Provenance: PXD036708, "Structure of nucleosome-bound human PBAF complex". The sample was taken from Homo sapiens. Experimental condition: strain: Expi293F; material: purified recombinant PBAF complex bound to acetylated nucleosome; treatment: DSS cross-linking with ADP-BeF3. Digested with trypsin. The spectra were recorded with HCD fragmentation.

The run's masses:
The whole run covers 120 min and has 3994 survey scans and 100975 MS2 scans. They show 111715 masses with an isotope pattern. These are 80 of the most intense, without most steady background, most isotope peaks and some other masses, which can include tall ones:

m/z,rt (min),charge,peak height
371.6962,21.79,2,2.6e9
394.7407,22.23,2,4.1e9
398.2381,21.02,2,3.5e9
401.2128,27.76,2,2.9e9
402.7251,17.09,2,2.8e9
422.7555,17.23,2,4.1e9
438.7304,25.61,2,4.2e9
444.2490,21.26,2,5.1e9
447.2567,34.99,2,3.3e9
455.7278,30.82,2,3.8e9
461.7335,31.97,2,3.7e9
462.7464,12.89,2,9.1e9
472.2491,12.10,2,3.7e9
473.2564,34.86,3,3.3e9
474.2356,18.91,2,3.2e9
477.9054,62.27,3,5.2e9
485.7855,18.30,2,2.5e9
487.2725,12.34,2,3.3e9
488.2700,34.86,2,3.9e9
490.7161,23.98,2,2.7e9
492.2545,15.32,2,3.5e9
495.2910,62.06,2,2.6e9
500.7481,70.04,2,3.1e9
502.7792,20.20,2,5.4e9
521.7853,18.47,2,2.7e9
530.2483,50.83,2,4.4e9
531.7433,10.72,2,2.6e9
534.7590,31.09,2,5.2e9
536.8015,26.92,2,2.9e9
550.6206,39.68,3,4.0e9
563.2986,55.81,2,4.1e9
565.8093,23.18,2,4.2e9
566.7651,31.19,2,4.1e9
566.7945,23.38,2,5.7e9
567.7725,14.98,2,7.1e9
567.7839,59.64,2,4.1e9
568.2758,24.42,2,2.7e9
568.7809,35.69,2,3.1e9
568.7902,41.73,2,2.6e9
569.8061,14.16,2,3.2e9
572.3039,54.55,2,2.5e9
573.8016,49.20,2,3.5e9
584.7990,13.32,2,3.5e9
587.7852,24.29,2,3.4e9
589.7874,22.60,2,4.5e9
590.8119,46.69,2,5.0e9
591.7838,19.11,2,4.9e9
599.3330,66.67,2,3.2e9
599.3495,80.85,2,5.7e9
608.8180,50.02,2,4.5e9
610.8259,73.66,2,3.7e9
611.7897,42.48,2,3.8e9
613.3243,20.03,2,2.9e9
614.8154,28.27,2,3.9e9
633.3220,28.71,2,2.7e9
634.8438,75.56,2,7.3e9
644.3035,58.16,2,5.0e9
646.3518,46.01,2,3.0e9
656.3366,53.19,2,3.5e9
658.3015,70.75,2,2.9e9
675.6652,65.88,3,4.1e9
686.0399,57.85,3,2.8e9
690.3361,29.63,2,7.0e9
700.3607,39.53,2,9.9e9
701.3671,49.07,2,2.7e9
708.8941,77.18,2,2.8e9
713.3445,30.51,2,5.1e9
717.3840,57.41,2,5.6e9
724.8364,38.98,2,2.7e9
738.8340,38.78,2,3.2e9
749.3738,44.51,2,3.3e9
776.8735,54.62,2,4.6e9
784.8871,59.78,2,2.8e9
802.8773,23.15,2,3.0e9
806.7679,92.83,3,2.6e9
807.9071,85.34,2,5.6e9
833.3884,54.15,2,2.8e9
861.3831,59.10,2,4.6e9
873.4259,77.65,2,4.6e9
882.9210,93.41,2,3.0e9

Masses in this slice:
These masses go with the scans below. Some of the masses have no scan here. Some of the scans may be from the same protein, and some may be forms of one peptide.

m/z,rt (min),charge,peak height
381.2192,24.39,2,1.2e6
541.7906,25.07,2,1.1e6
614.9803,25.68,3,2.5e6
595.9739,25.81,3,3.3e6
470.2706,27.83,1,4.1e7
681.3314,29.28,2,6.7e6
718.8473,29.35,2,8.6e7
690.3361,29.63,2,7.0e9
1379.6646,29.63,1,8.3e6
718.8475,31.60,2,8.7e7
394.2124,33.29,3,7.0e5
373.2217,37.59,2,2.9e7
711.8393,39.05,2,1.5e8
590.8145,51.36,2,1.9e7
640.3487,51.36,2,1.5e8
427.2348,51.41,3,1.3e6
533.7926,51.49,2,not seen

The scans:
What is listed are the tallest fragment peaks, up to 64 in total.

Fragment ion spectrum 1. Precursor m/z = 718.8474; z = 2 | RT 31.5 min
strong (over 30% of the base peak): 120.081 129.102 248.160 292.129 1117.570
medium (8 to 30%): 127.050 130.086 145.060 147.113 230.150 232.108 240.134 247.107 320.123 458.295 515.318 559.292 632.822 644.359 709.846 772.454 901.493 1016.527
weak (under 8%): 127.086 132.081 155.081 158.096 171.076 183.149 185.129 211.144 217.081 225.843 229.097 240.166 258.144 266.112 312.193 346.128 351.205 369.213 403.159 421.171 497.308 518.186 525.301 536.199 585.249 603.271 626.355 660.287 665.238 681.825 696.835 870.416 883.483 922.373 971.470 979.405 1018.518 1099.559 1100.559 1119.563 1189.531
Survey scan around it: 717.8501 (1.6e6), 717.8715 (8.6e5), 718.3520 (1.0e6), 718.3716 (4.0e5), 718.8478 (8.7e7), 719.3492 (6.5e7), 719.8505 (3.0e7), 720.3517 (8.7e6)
Identified fragments:
120.08 immonium F
127.09 int GP-CO
129.10 y1-H2O
130.09 y1-NH3
145.06 a1
147.11 y1
155.08 int GP
183.15 int PI-CO
211.14 int PI
217.08 int TD
230.15 y2-H2O
240.13 int EK-H2O
248.16 y2
258.14 int EK
292.13 a2
312.19 int PIT
320.12 b2
369.21 int GPIT
403.16 b3-H2O
421.17 b3
458.30 y4
497.31 y5-H2O
515.32 y5
518.19 b4-H2O
536.20 b4
559.29 y10++
626.36 y6-H2O
632.82 y11++
644.36 y6
665.24 b5
709.85 p-H2O++
772.45 y7
883.48 y8-H2O
901.49 y8
922.37 b7
979.41 b8
1016.53 y9
1099.56 y10-H2O
1100.56 y10-NH3
1117.57 y10
1189.53 b10
Peptide matches:
- [+57.0215]-DFTDEKEGPITK 70%
- D[+57.0215]FTDEKEGPITK 20%
The site of the modification is ambiguous.

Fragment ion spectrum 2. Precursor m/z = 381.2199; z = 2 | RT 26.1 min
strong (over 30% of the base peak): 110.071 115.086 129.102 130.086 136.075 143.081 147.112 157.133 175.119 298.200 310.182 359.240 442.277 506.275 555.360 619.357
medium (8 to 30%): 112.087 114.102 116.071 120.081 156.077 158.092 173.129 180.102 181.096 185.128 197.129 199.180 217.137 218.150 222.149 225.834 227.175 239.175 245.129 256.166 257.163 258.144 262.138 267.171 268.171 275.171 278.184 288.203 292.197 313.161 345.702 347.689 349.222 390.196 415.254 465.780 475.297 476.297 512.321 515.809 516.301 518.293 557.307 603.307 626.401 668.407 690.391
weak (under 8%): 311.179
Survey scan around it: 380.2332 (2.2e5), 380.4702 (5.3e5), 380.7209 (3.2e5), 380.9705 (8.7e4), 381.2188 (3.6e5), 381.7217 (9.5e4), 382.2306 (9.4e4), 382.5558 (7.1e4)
Identified fragments:
112.09 immonium R-NH3
115.09 a2
143.08 b2
158.09 y1-NH3
175.12 y1
245.13 y4-NH3++
256.17 b3
278.18 y5-CH4SO++
288.20 y2
310.18 y5++
345.70 y6++
349.22 p-CH4SO++
359.24 y3
442.28 y4-CH4SO
506.28 y4
555.36 y5-CH4SO
619.36 y5
626.40 y6-CH4SO
690.39 y6
Peptide matches:
- AALM[+15.9949]ALR 99%

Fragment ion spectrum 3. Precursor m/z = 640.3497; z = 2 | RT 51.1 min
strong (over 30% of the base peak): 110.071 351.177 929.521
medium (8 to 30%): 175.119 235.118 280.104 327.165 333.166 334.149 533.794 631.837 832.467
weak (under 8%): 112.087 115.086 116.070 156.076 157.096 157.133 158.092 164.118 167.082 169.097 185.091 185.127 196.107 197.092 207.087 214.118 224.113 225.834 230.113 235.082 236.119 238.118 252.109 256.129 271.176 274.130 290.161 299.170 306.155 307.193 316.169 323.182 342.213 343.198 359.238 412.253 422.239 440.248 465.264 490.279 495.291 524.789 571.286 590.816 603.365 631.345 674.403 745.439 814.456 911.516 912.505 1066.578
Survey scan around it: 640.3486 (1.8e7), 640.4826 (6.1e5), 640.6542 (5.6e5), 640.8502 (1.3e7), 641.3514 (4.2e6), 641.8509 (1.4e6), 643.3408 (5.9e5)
Identified fragments:
110.07 immonium H
112.09 immonium R-NH3
157.10 int PS-CO
157.13 int AL-CO
158.09 y1-NH3
167.08 int PS-H2O
175.12 y1
185.09 int PS
185.13 int AL
196.11 b2-H2O
197.09 b2-NH3
214.12 b2
224.11 int NH-CO
230.11 int SAA
235.12 int HP
238.12 int PSA-H2O
252.11 int NH
256.13 int PSA
271.18 y2-NH3
316.17 int ALM
323.18 a3
327.17 int PSAA
333.17 b3-H2O
334.15 b3-NH3
342.21 y3-NH3
343.20 int SAAL
351.18 b3
359.24 y3
440.25 int PSAAL
465.26 y9++
490.28 y4
524.79 y10-H2O++
533.79 y10++
571.29 int PSAALM
590.82 y11++
603.37 y5
631.35 p-H2O++
631.84 p-NH3++
674.40 y6
745.44 y7
814.46 y8-H2O
832.47 y8
911.52 y9-H2O
929.52 y9
1066.58 y10
Peptide matches:
- VNHPSAALMALR 99%

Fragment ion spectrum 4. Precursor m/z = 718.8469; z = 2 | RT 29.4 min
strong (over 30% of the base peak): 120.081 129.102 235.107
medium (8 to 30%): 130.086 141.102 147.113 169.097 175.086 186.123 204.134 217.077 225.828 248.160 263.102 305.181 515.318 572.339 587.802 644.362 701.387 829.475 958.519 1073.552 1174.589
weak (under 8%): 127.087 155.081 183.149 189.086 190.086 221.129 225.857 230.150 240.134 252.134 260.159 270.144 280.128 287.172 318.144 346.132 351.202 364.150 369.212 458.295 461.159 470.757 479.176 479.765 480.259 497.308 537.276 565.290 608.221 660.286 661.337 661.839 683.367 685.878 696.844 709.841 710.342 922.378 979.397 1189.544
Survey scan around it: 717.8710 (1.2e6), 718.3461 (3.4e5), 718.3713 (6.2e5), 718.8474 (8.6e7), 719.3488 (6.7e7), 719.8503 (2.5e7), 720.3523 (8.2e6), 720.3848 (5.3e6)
Identified fragments:
120.08 immonium F
127.09 int GP-CO
129.10 y1-H2O
130.09 y1-NH3
147.11 y1
155.08 int GP
230.15 y2-H2O
235.11 a2
248.16 y2
263.10 b2
364.15 b3
369.21 int GPIT
458.30 y4
461.16 b4-H2O
470.76 y8-H2O++
479.18 b4
479.77 y8++
497.31 y5-H2O
515.32 y5
537.28 y9++
587.80 y10++
608.22 b5
644.36 y6
661.34 y11++
661.84 y11++ iso1
709.84 p-H2O++
710.34 p-NH3++
829.48 y7
922.38 b7
958.52 y8
979.40 b8
1073.55 y9
1174.59 y10
1189.54 b10
Peptide matches:
- DFTDEK[+57.0215]EGPITK 55%
- DFTDEKE[+57.0215]GPITK 20%
- anything else 25%
The site of the modification is ambiguous.

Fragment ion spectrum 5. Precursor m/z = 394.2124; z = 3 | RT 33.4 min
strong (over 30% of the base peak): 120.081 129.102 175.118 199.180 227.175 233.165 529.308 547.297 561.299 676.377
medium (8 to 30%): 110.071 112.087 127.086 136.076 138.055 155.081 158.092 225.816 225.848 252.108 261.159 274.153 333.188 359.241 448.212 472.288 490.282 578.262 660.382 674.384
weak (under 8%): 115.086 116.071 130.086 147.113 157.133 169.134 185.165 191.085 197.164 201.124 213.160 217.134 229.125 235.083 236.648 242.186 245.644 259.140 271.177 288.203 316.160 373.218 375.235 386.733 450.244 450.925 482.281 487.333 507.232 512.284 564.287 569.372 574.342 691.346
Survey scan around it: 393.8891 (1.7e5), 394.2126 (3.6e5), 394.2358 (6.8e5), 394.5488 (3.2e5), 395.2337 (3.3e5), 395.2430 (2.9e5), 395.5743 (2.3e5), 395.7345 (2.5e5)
Relative to scan 3, this peptide measures about 99.07 Da lighter. Shared peaks include that scan's y1, y3 and y4. Moved by the same mass: that scan's b3 to 252.11 (b2 here).
Identified fragments:
110.07 immonium H
112.09 immonium R-NH3
158.09 y1-NH3
175.12 y1
235.08 b2-NH3
245.64 y4++
252.11 b2
271.18 y2-NH3
288.20 y2
359.24 y3
373.22 y7++
490.28 y4
507.23 b5
578.26 b6
691.35 b7
Peptide matches:
- NHPSAALMALR 99%

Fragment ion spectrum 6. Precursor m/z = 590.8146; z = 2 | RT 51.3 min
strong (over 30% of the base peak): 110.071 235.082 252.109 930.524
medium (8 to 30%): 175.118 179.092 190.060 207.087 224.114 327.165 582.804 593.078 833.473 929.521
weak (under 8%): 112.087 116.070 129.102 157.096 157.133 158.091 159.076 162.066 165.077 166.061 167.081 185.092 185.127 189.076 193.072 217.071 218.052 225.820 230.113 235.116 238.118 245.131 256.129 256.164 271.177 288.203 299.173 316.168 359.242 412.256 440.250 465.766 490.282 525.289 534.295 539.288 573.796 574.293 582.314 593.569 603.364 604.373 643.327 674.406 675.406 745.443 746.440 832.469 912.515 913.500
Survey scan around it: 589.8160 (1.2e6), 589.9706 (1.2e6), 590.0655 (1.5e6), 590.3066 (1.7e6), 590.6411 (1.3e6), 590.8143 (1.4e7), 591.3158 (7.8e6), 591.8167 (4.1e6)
The same neutral mass as scan 5, in a different charge state, but 18 min later. Recurring here: scan 5's b2, y1, y2, y3 and y4.
Identified fragments:
110.07 immonium H
112.09 immonium R-NH3
157.10 int PS-CO
157.13 int AL-CO
158.09 y1-NH3
159.08 int SA
167.08 int PS-H2O
175.12 y1
185.09 int PS
185.13 int AL
224.11 a2
230.11 int SAA
235.08 b2-NH3
238.12 int PSA-H2O
245.13 int LM
252.11 b2
256.13 int PSA
256.16 int AAL
271.18 y2-NH3
288.20 y2
316.17 int ALM
327.17 int PSAA
359.24 y3
440.25 int PSAAL
490.28 y4
525.29 y10-NH3++
603.36 y5
674.41 y6
745.44 y7
832.47 y8
929.52 y9
Peptide matches:
- NHPSAALMALR 99%

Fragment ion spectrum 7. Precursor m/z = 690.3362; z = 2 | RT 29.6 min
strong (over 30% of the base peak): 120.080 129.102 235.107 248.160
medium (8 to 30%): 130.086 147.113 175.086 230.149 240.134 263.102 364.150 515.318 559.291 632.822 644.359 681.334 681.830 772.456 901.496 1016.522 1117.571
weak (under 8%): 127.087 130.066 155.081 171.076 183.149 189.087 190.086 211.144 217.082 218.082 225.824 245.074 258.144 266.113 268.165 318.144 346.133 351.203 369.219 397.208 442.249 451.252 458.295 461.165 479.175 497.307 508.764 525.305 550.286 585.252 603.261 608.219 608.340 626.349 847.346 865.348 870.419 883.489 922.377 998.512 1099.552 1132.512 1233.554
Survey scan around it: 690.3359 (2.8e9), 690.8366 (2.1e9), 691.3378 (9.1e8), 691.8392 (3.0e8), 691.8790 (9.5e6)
Identified fragments:
120.08 immonium F
127.09 int GP-CO
129.10 y1-H2O
130.09 y1-NH3
147.11 y1
155.08 int GP
183.15 int PI-CO
189.09 int TD-CO
211.14 int PI
217.08 int TD
230.15 y2-H2O
235.11 a2
240.13 int EK-H2O
245.07 int DE
248.16 y2
258.14 int EK
263.10 b2
268.17 int GPI
364.15 b3
397.21 int EGPI
442.25 y8-H2O++
451.25 y8++
458.30 y4
461.17 b4-H2O
479.18 b4
497.31 y5-H2O
508.76 y9++
515.32 y5
550.29 y10-H2O++
559.29 y10++
608.22 b5
626.35 y6-H2O
632.82 y11++
644.36 y6
681.33 p-H2O++
681.83 p-NH3++
772.46 y7
847.35 b7-H2O
865.35 b7
883.49 y8-H2O
901.50 y8
922.38 b8
998.51 y9-H2O
1016.52 y9
1099.55 y10-H2O
1117.57 y10
1132.51 b10
1233.55 b11
Peptide matches:
- DFTDEKEGPITK 99%

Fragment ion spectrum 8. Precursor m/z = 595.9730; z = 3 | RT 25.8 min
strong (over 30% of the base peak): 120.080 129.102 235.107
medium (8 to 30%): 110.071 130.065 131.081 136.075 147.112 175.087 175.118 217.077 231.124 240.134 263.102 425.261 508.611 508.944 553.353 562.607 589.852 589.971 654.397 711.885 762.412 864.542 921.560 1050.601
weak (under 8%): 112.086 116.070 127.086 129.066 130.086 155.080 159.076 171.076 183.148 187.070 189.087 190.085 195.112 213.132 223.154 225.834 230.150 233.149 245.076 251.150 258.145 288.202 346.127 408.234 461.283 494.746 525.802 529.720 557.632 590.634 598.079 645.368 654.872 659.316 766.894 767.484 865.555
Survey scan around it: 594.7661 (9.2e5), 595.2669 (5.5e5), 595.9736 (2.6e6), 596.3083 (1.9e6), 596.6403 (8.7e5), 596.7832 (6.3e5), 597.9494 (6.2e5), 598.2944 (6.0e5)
Against scan 7, the neutral mass is about 406.24 Da heavier. The peaks in common include scan 7's b2. Shifted by that mass: that scan's y1 to 553.35 (y4 here), y2 to 654.40 (y5 here), y4 to 864.54 (y7 here), y5 to 921.56 (y8 here), y6 to 1050.60 (y9 here).
Identified fragments:
110.07 immonium H
112.09 immonium R-NH3
120.08 immonium F
127.09 int GP-CO
155.08 int GP
159.08 int EG-CO
175.12 y1
187.07 int EG
213.13 y3++
223.15 int HI-CO
230.15 int TK
235.11 a2
240.13 int EK-H2O
245.08 int DE
251.15 int HI
258.15 int EK
263.10 b2
288.20 y2
408.23 y3-NH3
425.26 y3
461.28 y8++
508.61 y13+++
508.94 y13+++ iso1
525.80 y9++
553.35 y4
557.63 y14+++
589.85 y10++
589.97 p-H2O+++
645.37 y11-H2O++
654.40 y5
711.89 y12++
762.41 y13++
767.48 y6
864.54 y7
921.56 y8
1050.60 y9
Peptide matches:
- DFTDEKEGPITKHIR 99%

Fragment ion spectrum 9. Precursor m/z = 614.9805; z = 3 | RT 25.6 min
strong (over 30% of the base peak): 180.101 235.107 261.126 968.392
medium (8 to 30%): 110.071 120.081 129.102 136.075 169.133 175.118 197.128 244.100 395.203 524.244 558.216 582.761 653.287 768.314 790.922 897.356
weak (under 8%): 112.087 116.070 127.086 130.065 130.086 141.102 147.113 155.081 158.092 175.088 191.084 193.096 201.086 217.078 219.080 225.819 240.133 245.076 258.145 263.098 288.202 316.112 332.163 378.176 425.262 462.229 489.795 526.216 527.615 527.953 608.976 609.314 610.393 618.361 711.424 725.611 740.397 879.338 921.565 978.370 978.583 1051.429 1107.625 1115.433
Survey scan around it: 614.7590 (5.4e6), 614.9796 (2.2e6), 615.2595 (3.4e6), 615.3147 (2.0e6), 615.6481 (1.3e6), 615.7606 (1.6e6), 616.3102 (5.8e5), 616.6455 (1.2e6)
Relative to scan 8, this peptide measures about 57.02 Da heavier. Shared peaks include that scan's y1, y2 and y3. Moved by the same mass, divided by the ion's charge: that scan's y5 to 711.42, y7 to 921.57, y8 to 978.58, y8++ to 489.80, y9 to 1107.63.
Identified fragments:
110.07 immonium H
112.09 immonium R-NH3
120.08 immonium F
158.09 y1-NH3
175.12 y1
235.11 a2
288.20 y2
425.26 y3
489.80 y8++
527.62 y13+++
527.95 y13+++ iso1
608.98 p-H2O+++
609.31 p-H2O+++ iso1
618.36 y10++
711.42 y5
740.40 y12++
790.92 y13++
921.57 y7
978.58 y8
1107.63 y9
Peptide matches:
- DFTDEKEGPITK[+57.0215]HIR 70%
- anything else 30%

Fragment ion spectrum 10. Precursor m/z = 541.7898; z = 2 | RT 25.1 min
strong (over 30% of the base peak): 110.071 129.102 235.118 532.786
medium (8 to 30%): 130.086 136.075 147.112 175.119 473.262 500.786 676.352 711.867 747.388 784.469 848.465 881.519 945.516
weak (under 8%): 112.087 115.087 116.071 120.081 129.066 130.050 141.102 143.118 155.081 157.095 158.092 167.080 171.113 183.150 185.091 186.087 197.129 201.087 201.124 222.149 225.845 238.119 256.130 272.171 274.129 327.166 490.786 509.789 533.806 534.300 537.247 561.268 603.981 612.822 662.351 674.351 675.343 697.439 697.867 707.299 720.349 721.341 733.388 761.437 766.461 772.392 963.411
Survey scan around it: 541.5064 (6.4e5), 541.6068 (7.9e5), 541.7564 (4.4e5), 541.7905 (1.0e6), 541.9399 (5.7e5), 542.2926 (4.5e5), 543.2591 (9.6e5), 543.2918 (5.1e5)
Identified fragments:
110.07 immonium H
112.09 immonium R-NH3
157.10 int PS-CO
158.09 y1-NH3
167.08 int PS-H2O
175.12 y1
185.09 int PS
235.12 b2
238.12 int PSA-H2O
256.13 int PSA
327.17 int PSAA
473.26 y9++
509.79 p-CH4SO++
532.79 p-H2O++
697.44 y7-CH4SO
761.44 y7
784.47 y8-CH4SO
848.47 y8
881.52 y9-CH4SO
945.52 y9
Peptide matches:
- HPSAALM[+15.9949]ALR 40%
- anything else 60%

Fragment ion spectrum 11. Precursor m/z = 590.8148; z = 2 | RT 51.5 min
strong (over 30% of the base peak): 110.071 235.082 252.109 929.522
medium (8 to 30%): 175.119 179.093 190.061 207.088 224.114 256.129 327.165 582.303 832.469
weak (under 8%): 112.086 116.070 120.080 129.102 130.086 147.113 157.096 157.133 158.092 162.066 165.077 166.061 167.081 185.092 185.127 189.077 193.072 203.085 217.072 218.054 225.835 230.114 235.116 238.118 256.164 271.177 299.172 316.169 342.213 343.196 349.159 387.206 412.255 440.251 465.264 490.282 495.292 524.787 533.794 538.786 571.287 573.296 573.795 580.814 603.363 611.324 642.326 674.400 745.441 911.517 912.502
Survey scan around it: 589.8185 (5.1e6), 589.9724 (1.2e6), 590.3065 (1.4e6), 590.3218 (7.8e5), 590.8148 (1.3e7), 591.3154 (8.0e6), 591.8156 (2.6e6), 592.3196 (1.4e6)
Same neutral mass as scan 5, in a different charge state, but 18 min later. Shared peaks include that scan's b2, y1 and y4.
Identified fragments:
110.07 immonium H
112.09 immonium R-NH3
157.10 int PS-CO
157.13 int AL-CO
158.09 y1-NH3
167.08 int PS-H2O
175.12 y1
185.09 int PS
185.13 int AL
203.09 int MA
224.11 a2
230.11 int SAA
235.08 b2-NH3
235.12 int HP
238.12 int PSA-H2O
252.11 b2
256.13 int PSA
256.16 int AAL
271.18 y2-NH3
316.17 int ALM
327.17 int PSAA
342.21 y3-NH3
343.20 int SAAL
349.16 b3
387.21 int AALM
440.25 int PSAAL
465.26 y9++
490.28 y4
524.79 y10-H2O++
533.79 y10++
571.29 int PSAALM
582.30 p-NH3++
603.36 y5
674.40 y6
745.44 y7
832.47 y8
911.52 y9-H2O
912.50 y9-NH3
929.52 y9
Peptide matches:
- NHPSAALMALR 99%

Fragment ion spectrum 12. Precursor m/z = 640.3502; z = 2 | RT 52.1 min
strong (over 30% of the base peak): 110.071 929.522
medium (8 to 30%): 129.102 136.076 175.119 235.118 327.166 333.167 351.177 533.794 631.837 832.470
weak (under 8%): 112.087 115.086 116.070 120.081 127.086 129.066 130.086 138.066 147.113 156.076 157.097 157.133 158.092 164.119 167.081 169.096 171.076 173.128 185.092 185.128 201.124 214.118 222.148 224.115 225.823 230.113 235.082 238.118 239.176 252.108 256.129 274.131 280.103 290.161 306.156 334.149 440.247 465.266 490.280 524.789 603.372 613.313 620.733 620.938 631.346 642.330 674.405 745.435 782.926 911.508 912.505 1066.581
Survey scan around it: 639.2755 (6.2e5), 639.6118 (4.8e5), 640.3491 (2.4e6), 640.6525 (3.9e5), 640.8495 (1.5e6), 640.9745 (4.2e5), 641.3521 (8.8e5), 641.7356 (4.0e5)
Same precursor as scan 3. Recurring here: scan 3's y4, y6, y7, y8, y9, y9++, y10 and y10++.
Identified fragments:
110.07 immonium H
112.09 immonium R-NH3
157.10 int PS-CO
157.13 int AL-CO
158.09 y1-NH3
167.08 int PS-H2O
175.12 y1
185.09 int PS
185.13 int AL
214.12 b2
224.12 int NH-CO
230.11 int SAA
235.12 int HP
238.12 int PSA-H2O
252.11 int NH
256.13 int PSA
327.17 int PSAA
333.17 b3-H2O
334.15 b3-NH3
351.18 b3
440.25 int PSAAL
465.27 y9++
490.28 y4
524.79 y10-H2O++
533.79 y10++
631.35 p-H2O++
631.84 p-NH3++
674.41 y6
745.44 y7
832.47 y8
911.51 y9-H2O
912.51 y9-H2O iso1
929.52 y9
1066.58 y10
Peptide matches:
- VNHPSAALMALR 99%

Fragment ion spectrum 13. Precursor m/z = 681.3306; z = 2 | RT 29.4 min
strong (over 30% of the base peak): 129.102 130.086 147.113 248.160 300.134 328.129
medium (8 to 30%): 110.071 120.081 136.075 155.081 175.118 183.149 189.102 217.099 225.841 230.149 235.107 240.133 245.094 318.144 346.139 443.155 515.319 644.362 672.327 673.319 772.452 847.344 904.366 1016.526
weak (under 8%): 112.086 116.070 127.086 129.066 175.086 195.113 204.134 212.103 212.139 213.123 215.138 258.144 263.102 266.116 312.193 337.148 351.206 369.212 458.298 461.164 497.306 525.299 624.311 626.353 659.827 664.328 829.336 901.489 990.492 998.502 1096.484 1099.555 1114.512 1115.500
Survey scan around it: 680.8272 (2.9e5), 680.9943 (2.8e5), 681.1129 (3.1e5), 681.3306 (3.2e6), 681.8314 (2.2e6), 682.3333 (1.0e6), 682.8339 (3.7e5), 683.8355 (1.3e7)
Identified fragments:
120.08 immonium F
127.09 int GP-CO
129.10 y1-H2O
130.09 y1-NH3
147.11 y1
155.08 int GP
215.14 int IT
217.10 a2
230.15 y2-H2O
240.13 int EK-H2O
245.09 b2
248.16 y2
258.14 int EK
312.19 int PIT
318.14 a3
328.13 b3-H2O
346.14 b3
369.21 int GPIT
443.16 b4-H2O
458.30 y4
461.16 b4
497.31 y5-H2O
515.32 y5
624.31 y11-NH3++
626.35 y6-H2O
644.36 y6
672.33 p-H2O++
772.45 y7
829.34 b7-H2O
847.34 b7
901.49 y8
904.37 b8
998.50 y9-H2O
1016.53 y9
1096.48 b10-H2O
1099.56 y10-H2O
1114.51 b10
Peptide matches:
- D[-18.0106]FTDEKEGPITK 50%
- DFT[-18.0106]DEKEGPITK 40%
The site of the modification is ambiguous.

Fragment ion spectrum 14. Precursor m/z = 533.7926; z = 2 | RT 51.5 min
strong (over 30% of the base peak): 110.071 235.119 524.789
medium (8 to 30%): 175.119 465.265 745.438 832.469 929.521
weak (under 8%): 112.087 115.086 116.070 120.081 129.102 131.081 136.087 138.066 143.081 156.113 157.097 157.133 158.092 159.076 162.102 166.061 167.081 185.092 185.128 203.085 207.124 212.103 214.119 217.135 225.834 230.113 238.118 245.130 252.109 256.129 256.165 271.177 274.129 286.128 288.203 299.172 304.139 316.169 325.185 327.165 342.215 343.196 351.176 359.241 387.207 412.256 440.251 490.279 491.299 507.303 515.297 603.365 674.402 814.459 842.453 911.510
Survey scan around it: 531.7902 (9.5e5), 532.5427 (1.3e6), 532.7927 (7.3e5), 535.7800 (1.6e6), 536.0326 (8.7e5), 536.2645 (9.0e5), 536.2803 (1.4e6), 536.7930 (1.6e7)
Relative to scan 6, the neutral mass is about 114.04 Da lighter. Recurring here: that scan's y2, y3, y4, y5, y6, y7, y8 and y9.
Identified fragments:
110.07 immonium H
112.09 immonium R-NH3
115.09 int AA-CO
131.08 int SA-CO
143.08 int AA
157.10 int PS-CO
157.13 int AL-CO
158.09 y1-NH3
159.08 int SA
167.08 int PS-H2O
175.12 y1
185.09 int PS
185.13 int AL
203.09 int MA
207.12 a2
212.10 int SAA-H2O
217.14 int LM-CO
230.11 int SAA
235.12 b2
238.12 int PSA-H2O
245.13 int LM
256.13 int PSA
256.17 int AAL
271.18 y2-NH3
288.20 y2
304.14 b3-H2O
316.17 int ALM
327.17 int PSAA
342.22 y3-NH3
343.20 int SAAL
359.24 y3
387.21 int AALM
440.25 int PSAAL
465.27 y9++
490.28 y4
524.79 p-H2O++
603.37 y5
674.40 y6
745.44 y7
814.46 y8-H2O
832.47 y8
911.51 y9-H2O
929.52 y9
Peptide matches:
- HPSAALMALR 99%

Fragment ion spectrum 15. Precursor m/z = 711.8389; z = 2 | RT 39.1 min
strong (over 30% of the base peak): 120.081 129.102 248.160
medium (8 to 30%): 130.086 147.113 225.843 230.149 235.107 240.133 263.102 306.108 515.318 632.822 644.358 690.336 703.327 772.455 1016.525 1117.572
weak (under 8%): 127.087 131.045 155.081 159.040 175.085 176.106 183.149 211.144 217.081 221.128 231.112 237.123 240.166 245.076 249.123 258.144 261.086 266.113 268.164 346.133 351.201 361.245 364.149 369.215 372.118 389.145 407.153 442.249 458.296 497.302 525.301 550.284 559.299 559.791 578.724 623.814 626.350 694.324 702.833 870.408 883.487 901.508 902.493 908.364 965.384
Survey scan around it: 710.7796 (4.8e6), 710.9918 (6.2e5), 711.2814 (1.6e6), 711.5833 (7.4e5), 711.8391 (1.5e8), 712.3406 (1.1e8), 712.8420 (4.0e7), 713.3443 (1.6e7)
Compared with scan 7, the neutral mass is about 43.01 Da heavier. Shared peaks include scan 7's y2, y4, y5, y6, y7, y9, y10 and y11++. Moved by the same mass: that scan's b2 to 306.11, b3 to 407.15, b7 to 908.36, b8 to 965.38.
Identified fragments:
120.08 immonium F
127.09 int GP-CO
129.10 y1-H2O
130.09 y1-NH3
131.05 a1
147.11 y1
155.08 int GP
159.04 b1
183.15 int PI-CO
211.14 int PI
217.08 int TD
221.13 int FT-CO
230.15 y2-H2O
231.11 int FT-H2O
240.13 int EK-H2O
245.08 int DE
248.16 y2
249.12 int FT
258.14 int EK
268.16 int GPI
306.11 b2
361.25 y3
364.15 int FTD
369.22 int GPIT
389.15 b3-H2O
407.15 b3
442.25 y8-H2O++
458.30 y4
497.30 y5-H2O
515.32 y5
550.28 y10-H2O++
623.81 y11-H2O++
626.35 y6-H2O
632.82 y11++
644.36 y6
702.83 p-H2O++
703.33 p-NH3++
772.46 y7
883.49 y8-H2O
908.36 b7
965.38 b8
1016.53 y9
1117.57 y10
Peptide matches:
- [+43.0058]-DFTDEKEGPITK 90%

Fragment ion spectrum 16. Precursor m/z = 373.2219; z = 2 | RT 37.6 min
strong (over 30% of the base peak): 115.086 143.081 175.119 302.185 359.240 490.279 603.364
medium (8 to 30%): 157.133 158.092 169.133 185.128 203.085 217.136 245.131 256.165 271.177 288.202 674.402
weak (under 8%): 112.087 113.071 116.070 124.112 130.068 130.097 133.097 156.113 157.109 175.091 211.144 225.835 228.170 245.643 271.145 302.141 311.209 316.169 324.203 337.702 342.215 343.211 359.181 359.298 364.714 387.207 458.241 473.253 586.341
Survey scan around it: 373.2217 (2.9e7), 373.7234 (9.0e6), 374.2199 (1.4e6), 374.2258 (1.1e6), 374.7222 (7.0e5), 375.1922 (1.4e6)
Compared with scan 2, the neutral mass is about 16.00 Da lighter. The peaks in common include scan 2's b2, b3, y1, y2 and y3. Shifted by that mass, divided by the ion's charge: that scan's y4 to 490.28, y5 to 603.36, y5++ to 302.19, y6 to 674.40, y6++ to 337.70.
Identified fragments:
112.09 immonium R-NH3
115.09 a2
143.08 b2
157.11 y1-H2O
157.13 int AL-CO
158.09 y1-NH3
175.09 int MA-CO
175.12 y1
185.13 int AL
203.09 int MA
217.14 int LM-CO
228.17 a3
245.13 int LM
245.64 y4++
256.17 b3
271.18 y2-NH3
288.20 y2
302.19 y5++
316.17 int ALM
337.70 y6++
342.22 y3-NH3
359.24 y3
387.21 b4
458.24 b5
473.25 y4-NH3
490.28 y4
586.34 y5-NH3
603.36 y5
674.40 y6
Peptide matches:
- AALMALR 99%

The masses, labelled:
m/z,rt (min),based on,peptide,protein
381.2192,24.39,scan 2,AALM[+15.9949]ALR,ARID2
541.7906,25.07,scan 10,HPSAALM[+15.9949]ALR (only a guess),"ARID2, if the peptide is right"
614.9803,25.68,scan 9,DFTDEKEGPITK[+57.0215]HIR (uncertain),"ARID2, if the peptide is right"
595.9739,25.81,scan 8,DFTDEKEGPITKHIR,ARID2
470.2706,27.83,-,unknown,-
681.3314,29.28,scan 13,D[-18.0106]FTDEKEGPITK (site uncertain),ARID2
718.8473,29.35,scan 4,DFTDEK[+57.0215]EGPITK (uncertain),"ARID2, if the peptide is right"
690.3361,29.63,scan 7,DFTDEKEGPITK,ARID2
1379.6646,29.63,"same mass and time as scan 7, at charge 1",DFTDEKEGPITK,ARID2
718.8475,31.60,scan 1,[+57.0215]-DFTDEKEGPITK (site uncertain),ARID2
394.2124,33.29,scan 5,NHPSAALMALR,ARID2
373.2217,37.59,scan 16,AALMALR,ARID2
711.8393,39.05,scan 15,[+43.0058]-DFTDEKEGPITK,ARID2
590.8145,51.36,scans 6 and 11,NHPSAALMALR,ARID2
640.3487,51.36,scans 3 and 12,VNHPSAALMALR,ARID2
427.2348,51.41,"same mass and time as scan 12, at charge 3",VNHPSAALMALR,ARID2
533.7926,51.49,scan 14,HPSAALMALR,ARID2

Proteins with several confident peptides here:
- Scans 1, 2, 3, 5, 6, 7, 8, 11, 12, 13, 14, 15 and 16: 6 peptides of AT-rich interactive domain-containing protein 2 (ARID2, Q68CP9). These scans cover residues 1734-1745 and 1755-1769 of its 1835 residues. Scans 4, 9 and 10 may belong here too.